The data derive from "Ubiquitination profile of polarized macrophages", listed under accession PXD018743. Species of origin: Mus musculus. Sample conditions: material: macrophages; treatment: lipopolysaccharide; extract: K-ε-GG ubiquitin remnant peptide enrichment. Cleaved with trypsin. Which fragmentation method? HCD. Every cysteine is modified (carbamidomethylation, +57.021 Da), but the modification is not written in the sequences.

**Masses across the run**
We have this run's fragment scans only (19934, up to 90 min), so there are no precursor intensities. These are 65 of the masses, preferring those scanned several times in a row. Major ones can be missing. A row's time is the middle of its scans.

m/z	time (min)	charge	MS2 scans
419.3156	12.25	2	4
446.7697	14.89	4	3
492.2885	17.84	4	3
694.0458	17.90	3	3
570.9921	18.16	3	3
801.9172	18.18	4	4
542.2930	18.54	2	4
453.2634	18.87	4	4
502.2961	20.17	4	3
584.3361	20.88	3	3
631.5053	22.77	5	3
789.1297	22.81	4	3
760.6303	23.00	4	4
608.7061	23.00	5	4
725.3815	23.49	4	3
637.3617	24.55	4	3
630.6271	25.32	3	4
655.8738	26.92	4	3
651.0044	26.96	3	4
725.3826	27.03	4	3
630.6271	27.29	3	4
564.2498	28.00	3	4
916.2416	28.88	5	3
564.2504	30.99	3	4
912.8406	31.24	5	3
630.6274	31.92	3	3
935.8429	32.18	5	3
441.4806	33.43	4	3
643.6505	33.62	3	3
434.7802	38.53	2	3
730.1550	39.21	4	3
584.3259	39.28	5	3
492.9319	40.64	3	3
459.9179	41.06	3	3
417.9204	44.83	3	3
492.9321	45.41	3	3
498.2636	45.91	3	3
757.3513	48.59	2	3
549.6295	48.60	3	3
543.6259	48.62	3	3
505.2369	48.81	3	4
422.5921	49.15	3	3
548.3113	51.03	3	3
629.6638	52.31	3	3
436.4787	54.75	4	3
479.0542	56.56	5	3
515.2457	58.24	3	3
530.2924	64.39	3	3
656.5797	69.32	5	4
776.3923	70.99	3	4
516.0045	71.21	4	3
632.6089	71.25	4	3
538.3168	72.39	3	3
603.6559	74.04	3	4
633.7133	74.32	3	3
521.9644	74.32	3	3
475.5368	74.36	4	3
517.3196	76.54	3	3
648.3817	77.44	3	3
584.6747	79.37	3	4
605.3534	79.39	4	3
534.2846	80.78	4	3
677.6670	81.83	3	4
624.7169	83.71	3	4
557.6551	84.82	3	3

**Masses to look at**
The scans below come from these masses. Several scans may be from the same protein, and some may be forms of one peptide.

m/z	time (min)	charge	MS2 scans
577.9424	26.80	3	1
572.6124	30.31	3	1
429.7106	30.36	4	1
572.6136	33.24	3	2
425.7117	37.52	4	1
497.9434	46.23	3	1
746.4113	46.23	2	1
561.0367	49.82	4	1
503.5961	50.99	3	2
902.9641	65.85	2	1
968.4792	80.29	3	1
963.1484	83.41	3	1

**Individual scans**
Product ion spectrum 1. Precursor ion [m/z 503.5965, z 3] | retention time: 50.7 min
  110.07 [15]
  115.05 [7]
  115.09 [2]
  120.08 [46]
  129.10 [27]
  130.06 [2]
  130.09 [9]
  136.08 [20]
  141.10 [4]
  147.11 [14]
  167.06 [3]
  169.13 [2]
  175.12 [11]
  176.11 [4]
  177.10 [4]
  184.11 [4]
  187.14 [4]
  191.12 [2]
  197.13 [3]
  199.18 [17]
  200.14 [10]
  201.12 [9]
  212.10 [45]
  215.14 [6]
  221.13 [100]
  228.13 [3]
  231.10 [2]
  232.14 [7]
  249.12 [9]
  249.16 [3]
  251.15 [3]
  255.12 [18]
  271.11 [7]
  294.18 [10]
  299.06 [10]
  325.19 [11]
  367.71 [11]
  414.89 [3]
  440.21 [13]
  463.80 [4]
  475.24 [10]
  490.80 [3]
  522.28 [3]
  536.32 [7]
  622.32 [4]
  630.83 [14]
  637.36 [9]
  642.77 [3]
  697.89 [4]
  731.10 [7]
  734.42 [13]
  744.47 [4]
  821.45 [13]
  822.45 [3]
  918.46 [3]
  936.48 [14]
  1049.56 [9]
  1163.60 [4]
Call: TFPNIDSPTK[GG]FK - firm
Ion assignments: imm. F (120.08), y1-18 (129.10), y1-17 (130.09), y1 (147.11), int. PN-28 (184.11), int. NI-28 (200.14), int. PN (212.10), a2 (221.13), int. NI (228.13), b2 (249.12), y2 (294.18), int. PNI (325.19), y5^2+ (367.71), int. PNID (440.21), y3 (536.32), y10-17^2+ (622.32), y10^2+ (630.83), y4 (637.36), y5 (734.42), y6 (821.45), y7-18 (918.46), y7 (936.48), y8 (1049.56), y9 (1163.60)

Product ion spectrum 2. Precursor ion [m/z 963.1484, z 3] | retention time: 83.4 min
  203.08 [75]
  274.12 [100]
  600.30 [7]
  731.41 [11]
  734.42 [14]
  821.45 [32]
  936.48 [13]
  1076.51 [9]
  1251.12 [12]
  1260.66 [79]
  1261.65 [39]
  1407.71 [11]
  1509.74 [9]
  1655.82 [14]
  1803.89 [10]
Against scan 1, the neutral mass is about 1378.66 Da heavier. Recurring here: that scan's y5, y6 and y7.
Call: AMALPSSGEGLAFFTFPNIDSPTK[GG]FK - good
Ion assignments: b2 (203.08), b3 (274.12), y5 (734.42), y6 (821.45), y7 (936.48), y22^2+ (1251.12), y10 (1260.66), y11 (1407.71), y13 (1655.82)

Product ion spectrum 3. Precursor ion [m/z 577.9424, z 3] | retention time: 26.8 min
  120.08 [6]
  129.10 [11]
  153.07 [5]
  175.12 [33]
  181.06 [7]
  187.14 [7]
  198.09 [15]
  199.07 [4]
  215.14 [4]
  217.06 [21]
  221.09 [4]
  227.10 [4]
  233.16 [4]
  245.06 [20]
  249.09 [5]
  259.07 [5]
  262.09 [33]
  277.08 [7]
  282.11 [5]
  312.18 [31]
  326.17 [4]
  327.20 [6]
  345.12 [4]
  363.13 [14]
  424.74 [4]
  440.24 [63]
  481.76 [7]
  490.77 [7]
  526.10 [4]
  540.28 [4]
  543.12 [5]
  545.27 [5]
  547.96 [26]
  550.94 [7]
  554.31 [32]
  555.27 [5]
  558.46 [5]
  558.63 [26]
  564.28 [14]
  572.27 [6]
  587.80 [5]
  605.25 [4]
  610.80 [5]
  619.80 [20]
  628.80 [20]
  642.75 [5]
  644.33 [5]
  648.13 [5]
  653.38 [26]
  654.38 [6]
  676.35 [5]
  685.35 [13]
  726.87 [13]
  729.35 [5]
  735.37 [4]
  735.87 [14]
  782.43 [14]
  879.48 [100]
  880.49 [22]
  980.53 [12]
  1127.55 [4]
Call: M[Oxidation]NTLEM[Oxidation]TPEVK[GG]HR - firm
Ion assignments: y1 (175.12), int. TL-28 (187.14), b2-64 (198.09), int. TL (215.14), int. M[Oxidation]T-28 (221.09), int. PE (227.10), b2-17 (245.06), int. M[Oxidation]T (249.09), int. EM[Oxidation]-18 (259.07), b2 (262.09), int. EM[Oxidation] (277.08), y2 (312.18), int. PEV (326.17), y4^2+ (327.20), b3-18 (345.12), b3 (363.13), y6^2+ (440.24), y7-18^2+ (481.76), y7^2+ (490.77), y3 (554.31), y8-18^2+ (555.27), y8^2+ (564.28), precursor-17^3+ (572.27), b5 (605.25), y9-18^2+ (619.80), y9^2+ (628.80), y4 (653.38), y10-18^2+ (676.35), y10^2+ (685.35), y11-18^2+ (726.87), y11^2+ (735.87), y5 (782.43), y6 (879.48), y7 (980.53)

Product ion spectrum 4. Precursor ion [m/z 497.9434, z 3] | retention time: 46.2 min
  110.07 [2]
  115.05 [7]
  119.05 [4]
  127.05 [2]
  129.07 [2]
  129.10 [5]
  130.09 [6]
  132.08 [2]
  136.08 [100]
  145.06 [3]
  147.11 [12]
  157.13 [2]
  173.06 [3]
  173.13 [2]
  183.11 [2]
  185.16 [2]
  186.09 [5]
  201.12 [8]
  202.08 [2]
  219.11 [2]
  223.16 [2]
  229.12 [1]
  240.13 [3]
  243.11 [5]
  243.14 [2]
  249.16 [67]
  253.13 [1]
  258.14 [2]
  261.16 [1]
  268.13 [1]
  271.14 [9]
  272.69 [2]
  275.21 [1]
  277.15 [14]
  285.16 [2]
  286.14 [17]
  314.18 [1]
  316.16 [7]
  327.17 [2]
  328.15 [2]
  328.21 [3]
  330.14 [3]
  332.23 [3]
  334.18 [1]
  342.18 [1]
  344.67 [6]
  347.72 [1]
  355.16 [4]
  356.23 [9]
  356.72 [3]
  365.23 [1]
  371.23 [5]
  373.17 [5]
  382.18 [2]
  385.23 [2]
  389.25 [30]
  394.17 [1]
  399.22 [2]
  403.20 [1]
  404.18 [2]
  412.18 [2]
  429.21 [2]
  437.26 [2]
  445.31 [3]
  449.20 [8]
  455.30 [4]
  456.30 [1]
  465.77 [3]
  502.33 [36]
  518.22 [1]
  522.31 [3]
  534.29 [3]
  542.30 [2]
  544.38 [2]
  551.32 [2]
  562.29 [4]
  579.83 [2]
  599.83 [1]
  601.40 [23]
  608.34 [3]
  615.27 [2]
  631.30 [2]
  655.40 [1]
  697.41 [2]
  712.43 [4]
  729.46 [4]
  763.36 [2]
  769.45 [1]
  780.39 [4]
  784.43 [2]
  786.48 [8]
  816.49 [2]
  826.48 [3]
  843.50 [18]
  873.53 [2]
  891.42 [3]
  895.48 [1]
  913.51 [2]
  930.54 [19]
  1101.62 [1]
Call: YLGDLSGGQVLK[GG]K - firm
Ion assignments: int. GG (115.05), int. SG-18 (127.05), y1-18 (129.10), y1-17 (130.09), imm. Y (136.08), int. SG (145.06), y1 (147.11), int. GD (173.06), int. LS-28 (173.13), int. LS-18 (183.11), int. GQ (186.09), int. LS (201.12), int. SGG (202.08), int. DL (229.12), int. LSG-18 (240.13), int. GGQ (243.11), a2 (249.16), int. LSG (258.14), b2 (277.15), int. GQV (285.16), int. LGD (286.14), int. SGGQ (330.14), b3 (334.18), int. GGQV (342.18), int. LK[GG] (356.23), y5-17^2+ (356.72), y5^2+ (365.23), int. GDLS (373.17), y6-17^2+ (385.23), y2 (389.25), int. LGDL (399.22), b4 (449.20), y8^2+ (465.77), y3 (502.33), y9^2+ (522.31), a5 (534.29), b5 (562.29), y10^2+ (579.83), y4 (601.40), y11^2+ (608.34), b6-18 (631.30), y5-17 (712.43), y5 (729.46), b8 (763.36), y6-17 (769.45), y6 (786.48), y7-17 (826.48), y7 (843.50), b9 (891.42), y8-17 (913.51), y8 (930.54)

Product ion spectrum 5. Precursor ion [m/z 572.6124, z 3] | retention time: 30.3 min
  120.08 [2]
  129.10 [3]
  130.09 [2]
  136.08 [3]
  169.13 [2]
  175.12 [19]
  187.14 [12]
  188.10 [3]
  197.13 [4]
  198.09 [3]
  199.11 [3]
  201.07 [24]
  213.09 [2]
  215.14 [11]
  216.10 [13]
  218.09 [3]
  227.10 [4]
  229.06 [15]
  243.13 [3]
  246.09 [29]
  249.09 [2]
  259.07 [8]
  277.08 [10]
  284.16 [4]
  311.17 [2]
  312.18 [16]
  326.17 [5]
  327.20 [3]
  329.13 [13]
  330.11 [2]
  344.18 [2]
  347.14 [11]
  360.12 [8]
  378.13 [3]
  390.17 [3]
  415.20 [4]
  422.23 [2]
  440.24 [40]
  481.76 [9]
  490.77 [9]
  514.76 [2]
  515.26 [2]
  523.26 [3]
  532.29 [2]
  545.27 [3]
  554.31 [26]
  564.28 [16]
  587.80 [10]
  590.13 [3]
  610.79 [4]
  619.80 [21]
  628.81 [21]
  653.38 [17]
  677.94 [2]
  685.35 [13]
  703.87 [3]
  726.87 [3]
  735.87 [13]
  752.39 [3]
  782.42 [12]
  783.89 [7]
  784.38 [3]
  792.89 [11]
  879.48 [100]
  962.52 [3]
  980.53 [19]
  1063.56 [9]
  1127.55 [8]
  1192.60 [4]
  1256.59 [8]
Relative to scan 3, the neutral mass is about 15.99 Da lighter. Recurring here: scan 3's y6, y6^2+, y7, y7^2+, y8^2+, y9^2+, y10^2+ and y11^2+. Moved by the same mass: that scan's b2 to 246.09, b3 to 347.14.
Call: MNTLEM[Oxidation]TPEVK[GG]HR - firm
Ion assignments: y1 (175.12), int. TL-28 (187.14), int. NT-28 (188.10), int. TL-18 (197.13), int. NT-18 (198.09), int. TP (199.11), int. TL (215.14), int. NT (216.10), a2 (218.09), int. PE (227.10), b2-17 (229.06), int. LE (243.13), b2 (246.09), int. M[Oxidation]T (249.09), int. EM[Oxidation]-18 (259.07), int. EM[Oxidation] (277.08), y2 (312.18), int. PEV (326.17), y4^2+ (327.20), b3-18 (329.13), b3-17 (330.11), int. TLE (344.18), b3 (347.14), int. EM[Oxidation]T-18 (360.12), int. EM[Oxidation]T (378.13), int. LEM[Oxidation] (390.17), y6^2+ (440.24), y7-18^2+ (481.76), y7^2+ (490.77), y8-64^2+ (532.29), y3 (554.31), y8^2+ (564.28), y9-18^2+ (619.80), y9^2+ (628.81), y4 (653.38), y10^2+ (685.35), y11-64^2+ (703.87), y11-18^2+ (726.87), y11^2+ (735.87), y5 (782.42), y12-18^2+ (783.89), y12-17^2+ (784.38), y12^2+ (792.89), y6 (879.48), y7-18 (962.52), y7 (980.53), y8-64 (1063.56), y8 (1127.55), y9 (1256.59)

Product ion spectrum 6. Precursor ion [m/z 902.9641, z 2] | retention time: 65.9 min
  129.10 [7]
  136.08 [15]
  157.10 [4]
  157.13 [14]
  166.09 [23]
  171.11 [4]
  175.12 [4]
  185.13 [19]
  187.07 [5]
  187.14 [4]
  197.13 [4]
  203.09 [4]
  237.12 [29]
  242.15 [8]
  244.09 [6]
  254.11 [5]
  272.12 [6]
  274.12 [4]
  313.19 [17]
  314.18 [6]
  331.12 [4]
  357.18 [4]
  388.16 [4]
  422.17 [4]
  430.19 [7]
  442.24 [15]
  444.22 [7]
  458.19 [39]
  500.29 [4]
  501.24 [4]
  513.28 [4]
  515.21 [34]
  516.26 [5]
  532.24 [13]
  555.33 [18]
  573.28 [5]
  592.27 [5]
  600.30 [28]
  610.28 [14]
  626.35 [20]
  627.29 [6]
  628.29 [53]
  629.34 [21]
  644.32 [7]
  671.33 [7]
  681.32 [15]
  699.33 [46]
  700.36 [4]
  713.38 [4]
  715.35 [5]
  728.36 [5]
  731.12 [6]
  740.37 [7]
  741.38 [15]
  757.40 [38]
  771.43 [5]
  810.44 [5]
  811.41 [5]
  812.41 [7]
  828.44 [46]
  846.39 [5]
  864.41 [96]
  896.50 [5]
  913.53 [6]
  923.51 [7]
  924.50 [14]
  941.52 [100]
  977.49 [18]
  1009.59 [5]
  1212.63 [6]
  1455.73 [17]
Call: IAQK[GG]AMALPSSGEGLAF - firm
Ion assignments: a2 (157.13), y1 (166.09), int. GL (171.11), b2 (185.13), int. GE (187.07), int. AM (203.09), y2 (237.12), int. GLA (242.15), int. GEG (244.09), int. PSS-18 (254.11), int. PSS (272.12), int. AMA (274.12), b3 (313.19), int. K[GG]A (314.18), int. SGEG (331.12), int. GEGL (357.18), int. AQK[GG] (442.24), int. PSSGE (458.19), int. AQK[GG]A (513.28), int. PSSGEG (515.21), b4 (555.33), int. QK[GG]AM (573.28), b6 (757.40), b7-17 (811.41), b7 (828.44), y9-18 (846.39), y9 (864.41), a8 (913.53), b8-18 (923.51), b8-17 (924.50), b8 (941.52), y10 (977.49), b14 (1455.73)

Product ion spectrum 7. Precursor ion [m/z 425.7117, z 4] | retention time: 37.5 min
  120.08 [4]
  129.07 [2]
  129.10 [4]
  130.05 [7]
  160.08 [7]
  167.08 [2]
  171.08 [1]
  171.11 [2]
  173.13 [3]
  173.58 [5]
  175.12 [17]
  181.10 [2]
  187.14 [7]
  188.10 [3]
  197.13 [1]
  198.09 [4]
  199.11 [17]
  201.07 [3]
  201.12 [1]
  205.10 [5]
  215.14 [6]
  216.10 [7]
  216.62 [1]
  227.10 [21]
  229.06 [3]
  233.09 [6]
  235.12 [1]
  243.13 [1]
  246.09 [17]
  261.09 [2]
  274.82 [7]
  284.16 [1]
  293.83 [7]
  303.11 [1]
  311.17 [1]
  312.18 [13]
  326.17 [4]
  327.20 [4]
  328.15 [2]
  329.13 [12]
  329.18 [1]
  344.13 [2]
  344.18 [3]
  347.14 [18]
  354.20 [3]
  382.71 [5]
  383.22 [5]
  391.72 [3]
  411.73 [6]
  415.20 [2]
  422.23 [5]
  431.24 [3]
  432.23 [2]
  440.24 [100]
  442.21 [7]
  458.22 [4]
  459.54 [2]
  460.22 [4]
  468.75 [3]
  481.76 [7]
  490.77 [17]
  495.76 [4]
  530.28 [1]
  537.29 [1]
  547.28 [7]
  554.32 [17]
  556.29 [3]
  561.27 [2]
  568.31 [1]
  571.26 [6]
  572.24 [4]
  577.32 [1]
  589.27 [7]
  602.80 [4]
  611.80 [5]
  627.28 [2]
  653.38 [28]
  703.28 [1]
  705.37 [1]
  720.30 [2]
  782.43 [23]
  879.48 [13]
Against scan 5, this peptide measures about 16.00 Da lighter. Recurring here: that scan's y2, y3, y4, y4^2+, y5, y6, y6^2+ and y7^2+. Moved by the same mass, divided by the ion's charge: scan 5's y8^2+ to 556.29.
Call: MNTLEMTPEVK[GG]HR - firm
Ion assignments: int. TP-28 (171.11), y1 (175.12), int. TP-18 (181.10), int. TL-28 (187.14), int. NT-28 (188.10), int. TL-18 (197.13), int. NT-18 (198.09), int. TP (199.11), int. MT-28 (205.10), int. TL (215.14), int. NT (216.10), int. PE (227.10), b2-17 (229.06), int. MT (233.09), int. LE (243.13), b2 (246.09), int. EM (261.09), y6^3+ (293.83), int. NTL-18 (311.17), y2 (312.18), int. PEV (326.17), y4^2+ (327.20), int. TPE (328.15), b3-18 (329.13), int. NTL (329.18), int. TLE (344.18), b3 (347.14), y5-18^2+ (382.71), y5^2+ (391.72), y6-18^2+ (431.24), a4 (432.23), y6^2+ (440.24), b4-18 (442.21), int. NTLE (458.22), b4 (460.22), y7-18^2+ (481.76), y7^2+ (490.77), y3-17 (537.29), y8-18^2+ (547.28), y3 (554.32), y8^2+ (556.29), a5 (561.27), int. PEVK[GG] (568.31), b5-18 (571.26), b5-17 (572.24), b5 (589.27), y9-18^2+ (611.80), y4 (653.38), b6-17 (703.28), int. PEVK[GG]H (705.37), b6 (720.30), y5 (782.43), y6 (879.48)

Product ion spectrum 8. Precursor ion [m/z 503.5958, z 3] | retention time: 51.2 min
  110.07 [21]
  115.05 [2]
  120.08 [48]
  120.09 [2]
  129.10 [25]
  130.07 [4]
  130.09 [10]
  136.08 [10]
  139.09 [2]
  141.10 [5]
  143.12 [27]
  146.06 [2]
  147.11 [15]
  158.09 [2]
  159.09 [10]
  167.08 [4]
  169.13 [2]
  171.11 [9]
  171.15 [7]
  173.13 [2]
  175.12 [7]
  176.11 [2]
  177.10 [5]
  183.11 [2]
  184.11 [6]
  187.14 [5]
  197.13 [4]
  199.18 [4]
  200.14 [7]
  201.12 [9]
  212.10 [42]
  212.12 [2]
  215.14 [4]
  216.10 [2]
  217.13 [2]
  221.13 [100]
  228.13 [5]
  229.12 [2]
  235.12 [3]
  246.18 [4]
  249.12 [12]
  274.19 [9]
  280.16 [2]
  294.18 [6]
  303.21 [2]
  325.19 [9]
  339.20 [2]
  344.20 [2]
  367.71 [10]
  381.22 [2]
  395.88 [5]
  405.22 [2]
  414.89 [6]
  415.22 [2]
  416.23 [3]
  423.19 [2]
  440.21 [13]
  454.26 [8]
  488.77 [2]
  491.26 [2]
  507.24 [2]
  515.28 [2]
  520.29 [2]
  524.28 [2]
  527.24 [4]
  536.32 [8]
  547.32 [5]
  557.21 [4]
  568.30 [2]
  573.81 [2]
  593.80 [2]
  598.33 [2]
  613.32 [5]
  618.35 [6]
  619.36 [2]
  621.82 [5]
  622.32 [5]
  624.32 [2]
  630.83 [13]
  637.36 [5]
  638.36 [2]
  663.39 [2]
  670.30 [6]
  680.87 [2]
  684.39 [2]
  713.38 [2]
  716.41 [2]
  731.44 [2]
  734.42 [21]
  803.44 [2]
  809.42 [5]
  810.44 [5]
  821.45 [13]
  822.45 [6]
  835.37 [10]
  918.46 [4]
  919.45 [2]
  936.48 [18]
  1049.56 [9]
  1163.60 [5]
Same precursor as scan 1 and at about the same time. The peaks in common include that scan's y4, y5, y5^2+, y6, y7, y8, y9 and y10^2+.
Call: TFPNIDSPTK[GG]FK - firm
Ion assignments: imm. F (120.08), y1-18 (129.10), y1-17 (130.09), y1 (147.11), int. PN-28 (184.11), int. NI-28 (200.14), int. ID-28 (201.12), int. PN (212.10), a2 (221.13), int. NI (228.13), int. ID (229.12), b2 (249.12), y2 (294.18), int. PNI (325.19), y5^2+ (367.71), int. PNID (440.21), int. TK[GG]F (491.26), int. PNIDS (527.24), y3 (536.32), y10-18^2+ (621.82), y10-17^2+ (622.32), y10^2+ (630.83), y4 (637.36), y5-18 (716.41), y5 (734.42), y6-18 (803.44), y6 (821.45), y7-18 (918.46), y7-17 (919.45), y7 (936.48), y8 (1049.56), y9 (1163.60)

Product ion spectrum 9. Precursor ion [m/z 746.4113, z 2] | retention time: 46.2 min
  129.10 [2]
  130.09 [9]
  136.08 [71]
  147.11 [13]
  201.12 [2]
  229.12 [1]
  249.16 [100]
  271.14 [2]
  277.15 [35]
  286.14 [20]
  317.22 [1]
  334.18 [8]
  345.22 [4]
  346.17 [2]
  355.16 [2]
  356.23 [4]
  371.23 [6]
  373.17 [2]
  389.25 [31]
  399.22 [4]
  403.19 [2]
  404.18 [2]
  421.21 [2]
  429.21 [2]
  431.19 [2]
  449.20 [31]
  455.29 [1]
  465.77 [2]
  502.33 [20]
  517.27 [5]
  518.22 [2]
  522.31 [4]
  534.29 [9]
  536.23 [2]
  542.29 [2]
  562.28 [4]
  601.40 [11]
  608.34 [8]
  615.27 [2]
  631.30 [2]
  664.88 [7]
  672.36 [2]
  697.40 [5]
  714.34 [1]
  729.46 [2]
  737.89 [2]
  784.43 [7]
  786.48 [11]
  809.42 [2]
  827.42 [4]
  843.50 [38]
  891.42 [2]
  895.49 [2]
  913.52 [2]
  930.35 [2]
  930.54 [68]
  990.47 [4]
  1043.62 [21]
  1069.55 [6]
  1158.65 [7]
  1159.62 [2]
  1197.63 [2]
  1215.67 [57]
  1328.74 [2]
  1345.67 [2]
The same neutral mass as scan 4, in a different charge state and at about the same time. Shared peaks include scan 4's y4, y5, y6, y7, y8, y8^2+, y9^2+ and y11^2+.
Call: YLGDLSGGQVLK[GG]K - firm
Ion assignments: y1-18 (129.10), y1-17 (130.09), imm. Y (136.08), y1 (147.11), int. LS (201.12), int. DL (229.12), a2 (249.16), b2 (277.15), int. LGD (286.14), b3 (334.18), int. LK[GG] (356.23), int. GDLS (373.17), y2 (389.25), int. LGDL (399.22), a4 (421.21), b4-18 (431.19), b4 (449.20), y8^2+ (465.77), y3 (502.33), y9^2+ (522.31), a5 (534.29), b5 (562.28), y4 (601.40), y11^2+ (608.34), b6-18 (631.30), y12^2+ (664.88), y5 (729.46), precursor-17^2+ (737.89), y6 (786.48), y7 (843.50), b9 (891.42), y8 (930.54), y9 (1043.62), y10 (1158.65), y11 (1215.67)

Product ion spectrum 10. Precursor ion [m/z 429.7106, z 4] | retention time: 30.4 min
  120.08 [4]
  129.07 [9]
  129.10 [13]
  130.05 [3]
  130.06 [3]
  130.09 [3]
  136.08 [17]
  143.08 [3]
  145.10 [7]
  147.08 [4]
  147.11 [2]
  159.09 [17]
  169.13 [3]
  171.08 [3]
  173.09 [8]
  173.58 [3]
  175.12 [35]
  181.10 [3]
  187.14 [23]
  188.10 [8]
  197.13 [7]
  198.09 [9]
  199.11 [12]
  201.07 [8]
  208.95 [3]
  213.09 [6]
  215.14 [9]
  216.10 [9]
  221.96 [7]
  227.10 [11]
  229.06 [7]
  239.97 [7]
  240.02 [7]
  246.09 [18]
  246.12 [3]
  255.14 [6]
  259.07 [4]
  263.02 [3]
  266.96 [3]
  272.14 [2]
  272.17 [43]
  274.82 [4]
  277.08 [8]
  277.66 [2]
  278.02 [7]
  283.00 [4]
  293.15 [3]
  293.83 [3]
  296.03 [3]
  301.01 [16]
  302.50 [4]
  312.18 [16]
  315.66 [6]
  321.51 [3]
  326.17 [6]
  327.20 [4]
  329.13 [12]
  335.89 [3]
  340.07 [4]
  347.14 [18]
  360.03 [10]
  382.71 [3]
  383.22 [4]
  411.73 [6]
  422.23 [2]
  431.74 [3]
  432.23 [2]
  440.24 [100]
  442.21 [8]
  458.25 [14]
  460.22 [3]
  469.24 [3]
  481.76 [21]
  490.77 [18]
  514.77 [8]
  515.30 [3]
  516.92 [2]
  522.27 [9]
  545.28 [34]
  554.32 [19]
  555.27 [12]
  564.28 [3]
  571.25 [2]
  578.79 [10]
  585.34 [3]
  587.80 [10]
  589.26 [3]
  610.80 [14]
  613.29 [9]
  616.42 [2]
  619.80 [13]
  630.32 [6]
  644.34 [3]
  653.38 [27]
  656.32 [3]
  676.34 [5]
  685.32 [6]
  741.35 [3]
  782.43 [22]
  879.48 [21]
Same neutral mass as scan 5, in a different charge state and at about the same time. The peaks in common include scan 5's y3, y4, y4^2+, y5, y6, y6^2+, y7^2+ and y8^2+.
Call: MNTLEM[Oxidation]TPEVK[GG]HR - firm
Ion assignments: y1 (175.12), int. TP-18 (181.10), int. TL-28 (187.14), int. NT-28 (188.10), int. TL-18 (197.13), int. NT-18 (198.09), int. TP (199.11), int. TL (215.14), int. NT (216.10), int. PE (227.10), b2-17 (229.06), b2 (246.09), int. EM[Oxidation]-18 (259.07), int. EM[Oxidation] (277.08), y3^2+ (277.66), y6^3+ (293.83), y2 (312.18), int. PEV (326.17), y4^2+ (327.20), b3-18 (329.13), b3 (347.14), y5-18^2+ (382.71), a4 (432.23), y6^2+ (440.24), b4-18 (442.21), b4 (460.22), y7-18^2+ (481.76), y7^2+ (490.77), y3 (554.32), y8-18^2+ (555.27), y8^2+ (564.28), b5-18 (571.25), b5 (589.26), y9-18^2+ (619.80), y4 (653.38), y10-18^2+ (676.34), y5 (782.43), y6 (879.48)

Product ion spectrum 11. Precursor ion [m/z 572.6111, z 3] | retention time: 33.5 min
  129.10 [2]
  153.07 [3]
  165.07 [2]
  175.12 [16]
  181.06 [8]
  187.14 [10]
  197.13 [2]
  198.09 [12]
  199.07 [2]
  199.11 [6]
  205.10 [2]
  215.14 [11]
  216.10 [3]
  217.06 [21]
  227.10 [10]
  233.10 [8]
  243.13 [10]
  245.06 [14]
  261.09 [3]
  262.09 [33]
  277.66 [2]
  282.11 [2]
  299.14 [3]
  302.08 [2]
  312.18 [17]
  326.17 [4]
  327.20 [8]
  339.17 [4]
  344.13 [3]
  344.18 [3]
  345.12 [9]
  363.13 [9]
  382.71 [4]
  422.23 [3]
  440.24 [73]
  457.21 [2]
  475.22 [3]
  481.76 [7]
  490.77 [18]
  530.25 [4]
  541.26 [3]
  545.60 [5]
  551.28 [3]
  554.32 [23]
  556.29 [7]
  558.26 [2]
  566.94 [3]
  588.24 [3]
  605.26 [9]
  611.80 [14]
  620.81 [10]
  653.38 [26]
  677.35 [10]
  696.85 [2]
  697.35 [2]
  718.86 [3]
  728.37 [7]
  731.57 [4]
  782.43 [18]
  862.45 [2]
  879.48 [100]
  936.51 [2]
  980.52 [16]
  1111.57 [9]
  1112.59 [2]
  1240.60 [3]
Same neutral mass as scan 10, in a different charge state, but 3 min later. A modification may sit on another residue here, which would move the fragments between the two sites. Recurring here: that scan's y3, y3^2+, y4, y4^2+, y5, y6, y6^2+ and y7^2+.
Call: M[Oxidation]NTLEMTPEVK[GG]HR - firm
Ion assignments: y1 (175.12), int. TL-28 (187.14), int. TL-18 (197.13), b2-64 (198.09), int. TP (199.11), int. MT-28 (205.10), int. TL (215.14), int. NT (216.10), int. PE (227.10), int. MT (233.10), int. LE (243.13), b2-17 (245.06), int. EM (261.09), b2 (262.09), y3^2+ (277.66), b3-64 (299.14), y2 (312.18), int. PEV (326.17), y4^2+ (327.20), int. TLE (344.18), b3-18 (345.12), b3 (363.13), y5-18^2+ (382.71), y6^2+ (440.24), int. TLEM (475.22), y7-18^2+ (481.76), y7^2+ (490.77), b5-64 (541.26), precursor-64^3+ (551.28), y3 (554.32), y8^2+ (556.29), precursor-17^3+ (566.94), b5-17 (588.24), b5 (605.26), y9-18^2+ (611.80), y9^2+ (620.81), y4 (653.38), y10^2+ (677.35), y11-18^2+ (718.86), y5 (782.43), y6-17 (862.45), y6 (879.48), y7 (980.52), y8 (1111.57), y9 (1240.60)

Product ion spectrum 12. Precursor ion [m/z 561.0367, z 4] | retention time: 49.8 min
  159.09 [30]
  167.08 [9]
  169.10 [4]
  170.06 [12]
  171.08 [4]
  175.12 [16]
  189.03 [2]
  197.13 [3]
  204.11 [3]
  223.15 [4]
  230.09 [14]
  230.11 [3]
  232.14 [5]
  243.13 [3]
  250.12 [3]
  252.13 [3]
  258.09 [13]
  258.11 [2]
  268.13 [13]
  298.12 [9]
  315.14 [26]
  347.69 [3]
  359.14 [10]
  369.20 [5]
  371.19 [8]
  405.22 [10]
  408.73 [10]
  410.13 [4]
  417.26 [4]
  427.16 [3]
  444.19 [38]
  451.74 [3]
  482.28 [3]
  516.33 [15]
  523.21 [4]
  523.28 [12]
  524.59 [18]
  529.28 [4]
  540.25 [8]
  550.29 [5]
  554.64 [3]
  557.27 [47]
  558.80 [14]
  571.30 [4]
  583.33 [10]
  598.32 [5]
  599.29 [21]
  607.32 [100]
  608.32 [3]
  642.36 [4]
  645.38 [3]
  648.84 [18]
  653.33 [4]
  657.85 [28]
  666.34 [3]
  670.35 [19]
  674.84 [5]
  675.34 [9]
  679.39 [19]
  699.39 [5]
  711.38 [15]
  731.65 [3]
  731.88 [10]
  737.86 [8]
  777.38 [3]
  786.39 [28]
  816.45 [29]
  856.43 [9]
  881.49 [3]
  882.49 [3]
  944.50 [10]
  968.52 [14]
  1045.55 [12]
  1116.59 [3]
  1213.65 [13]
Call: WQEIIPCTPATQHYVK[GG]R - firm
Ion assignments: imm. W (159.09), int. PA (169.10), y1 (175.12), int. PC-28 (230.09), int. TQ (230.11), int. EI (243.13), int. PC (258.09), b2-17 (298.12), b2 (315.14), int. PCT (359.14), int. QEI (371.19), y9^3+ (405.22), y5^2+ (408.73), y2 (417.26), b3-17 (427.16), b3 (444.19), y3 (516.33), y7^2+ (523.28), y12^3+ (524.59), a4 (529.28), b4-17 (540.25), b4 (557.27), y8^2+ (558.80), y9-18^2+ (598.32), y9^2+ (607.32), a5 (642.36), y10-18^2+ (648.84), b5-17 (653.33), y10^2+ (657.85), b5 (670.35), y4 (679.39), y11^2+ (737.86), y12-18^2+ (777.38), y12^2+ (786.39), y5 (816.45), y6 (944.50), y7 (1045.55), y8 (1116.59), y9 (1213.65)

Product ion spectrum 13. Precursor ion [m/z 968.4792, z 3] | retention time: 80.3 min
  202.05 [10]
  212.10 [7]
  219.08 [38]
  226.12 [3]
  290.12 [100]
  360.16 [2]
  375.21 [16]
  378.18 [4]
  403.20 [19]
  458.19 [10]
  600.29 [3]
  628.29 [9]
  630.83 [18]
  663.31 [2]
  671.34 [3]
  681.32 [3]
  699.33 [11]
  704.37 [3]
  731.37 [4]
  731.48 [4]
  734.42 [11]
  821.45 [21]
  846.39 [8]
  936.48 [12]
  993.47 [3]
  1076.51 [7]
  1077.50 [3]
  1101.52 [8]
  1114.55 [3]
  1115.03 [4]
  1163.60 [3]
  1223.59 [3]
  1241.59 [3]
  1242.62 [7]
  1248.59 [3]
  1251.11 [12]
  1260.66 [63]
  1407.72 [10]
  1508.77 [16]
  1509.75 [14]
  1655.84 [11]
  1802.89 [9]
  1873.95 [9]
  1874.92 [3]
Relative to scan 2, the neutral mass is about 15.99 Da heavier. Shared peaks include scan 2's y5, y6, y7, y10, y11, y13 and y22^2+. Moved by the same mass: that scan's b2 to 219.08, b3 to 290.12.
Call: AM[Oxidation]ALPSSGEGLAFFTFPNIDSPTK[GG]FK - firm
Ion assignments: int. PN (212.10), b2 (219.08), b3-64 (226.12), b3 (290.12), a4 (375.21), b4 (403.20), int. PSSGE (458.19), y10^2+ (630.83), y11^2+ (704.37), y5 (734.42), y6 (821.45), y7 (936.48), b12 (1101.52), y9 (1163.60), b13 (1248.59), y22^2+ (1251.11), y10 (1260.66), y11 (1407.72), y12 (1508.77), y13 (1655.84), y14 (1802.89), y15 (1873.95)

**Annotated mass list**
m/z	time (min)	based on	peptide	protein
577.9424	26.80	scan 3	M[Oxidation]NTLEM[Oxidation]TPEVK[GG]HR	Hmox1
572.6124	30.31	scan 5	MNTLEM[Oxidation]TPEVK[GG]HR	Hmox1
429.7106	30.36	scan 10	MNTLEM[Oxidation]TPEVK[GG]HR	Hmox1
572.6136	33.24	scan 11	M[Oxidation]NTLEMTPEVK[GG]HR	Hmox1
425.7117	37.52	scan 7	MNTLEMTPEVK[GG]HR	Hmox1
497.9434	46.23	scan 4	YLGDLSGGQVLK[GG]K	Hmox1
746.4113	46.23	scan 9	YLGDLSGGQVLK[GG]K	Hmox1
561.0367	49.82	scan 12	WQEIIPCTPATQHYVK[GG]R	Hmox1
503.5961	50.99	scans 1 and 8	TFPNIDSPTK[GG]FK	Hmox1
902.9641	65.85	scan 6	IAQK[GG]AMALPSSGEGLAF	Hmox1
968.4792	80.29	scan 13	AM[Oxidation]ALPSSGEGLAFFTFPNIDSPTK[GG]FK	Hmox1
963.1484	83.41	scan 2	AMALPSSGEGLAFFTFPNIDSPTK[GG]FK	Hmox1

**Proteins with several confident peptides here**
- Scans 1, 2, 3, 4, 5, 6, 7, 8, 9, 10, 11, 12 and 13: 6 peptides of Heme oxygenase 1 (Hmox1, P14901). These scans cover residues 101-117, 137-179 and 186-198 of its 289 residues.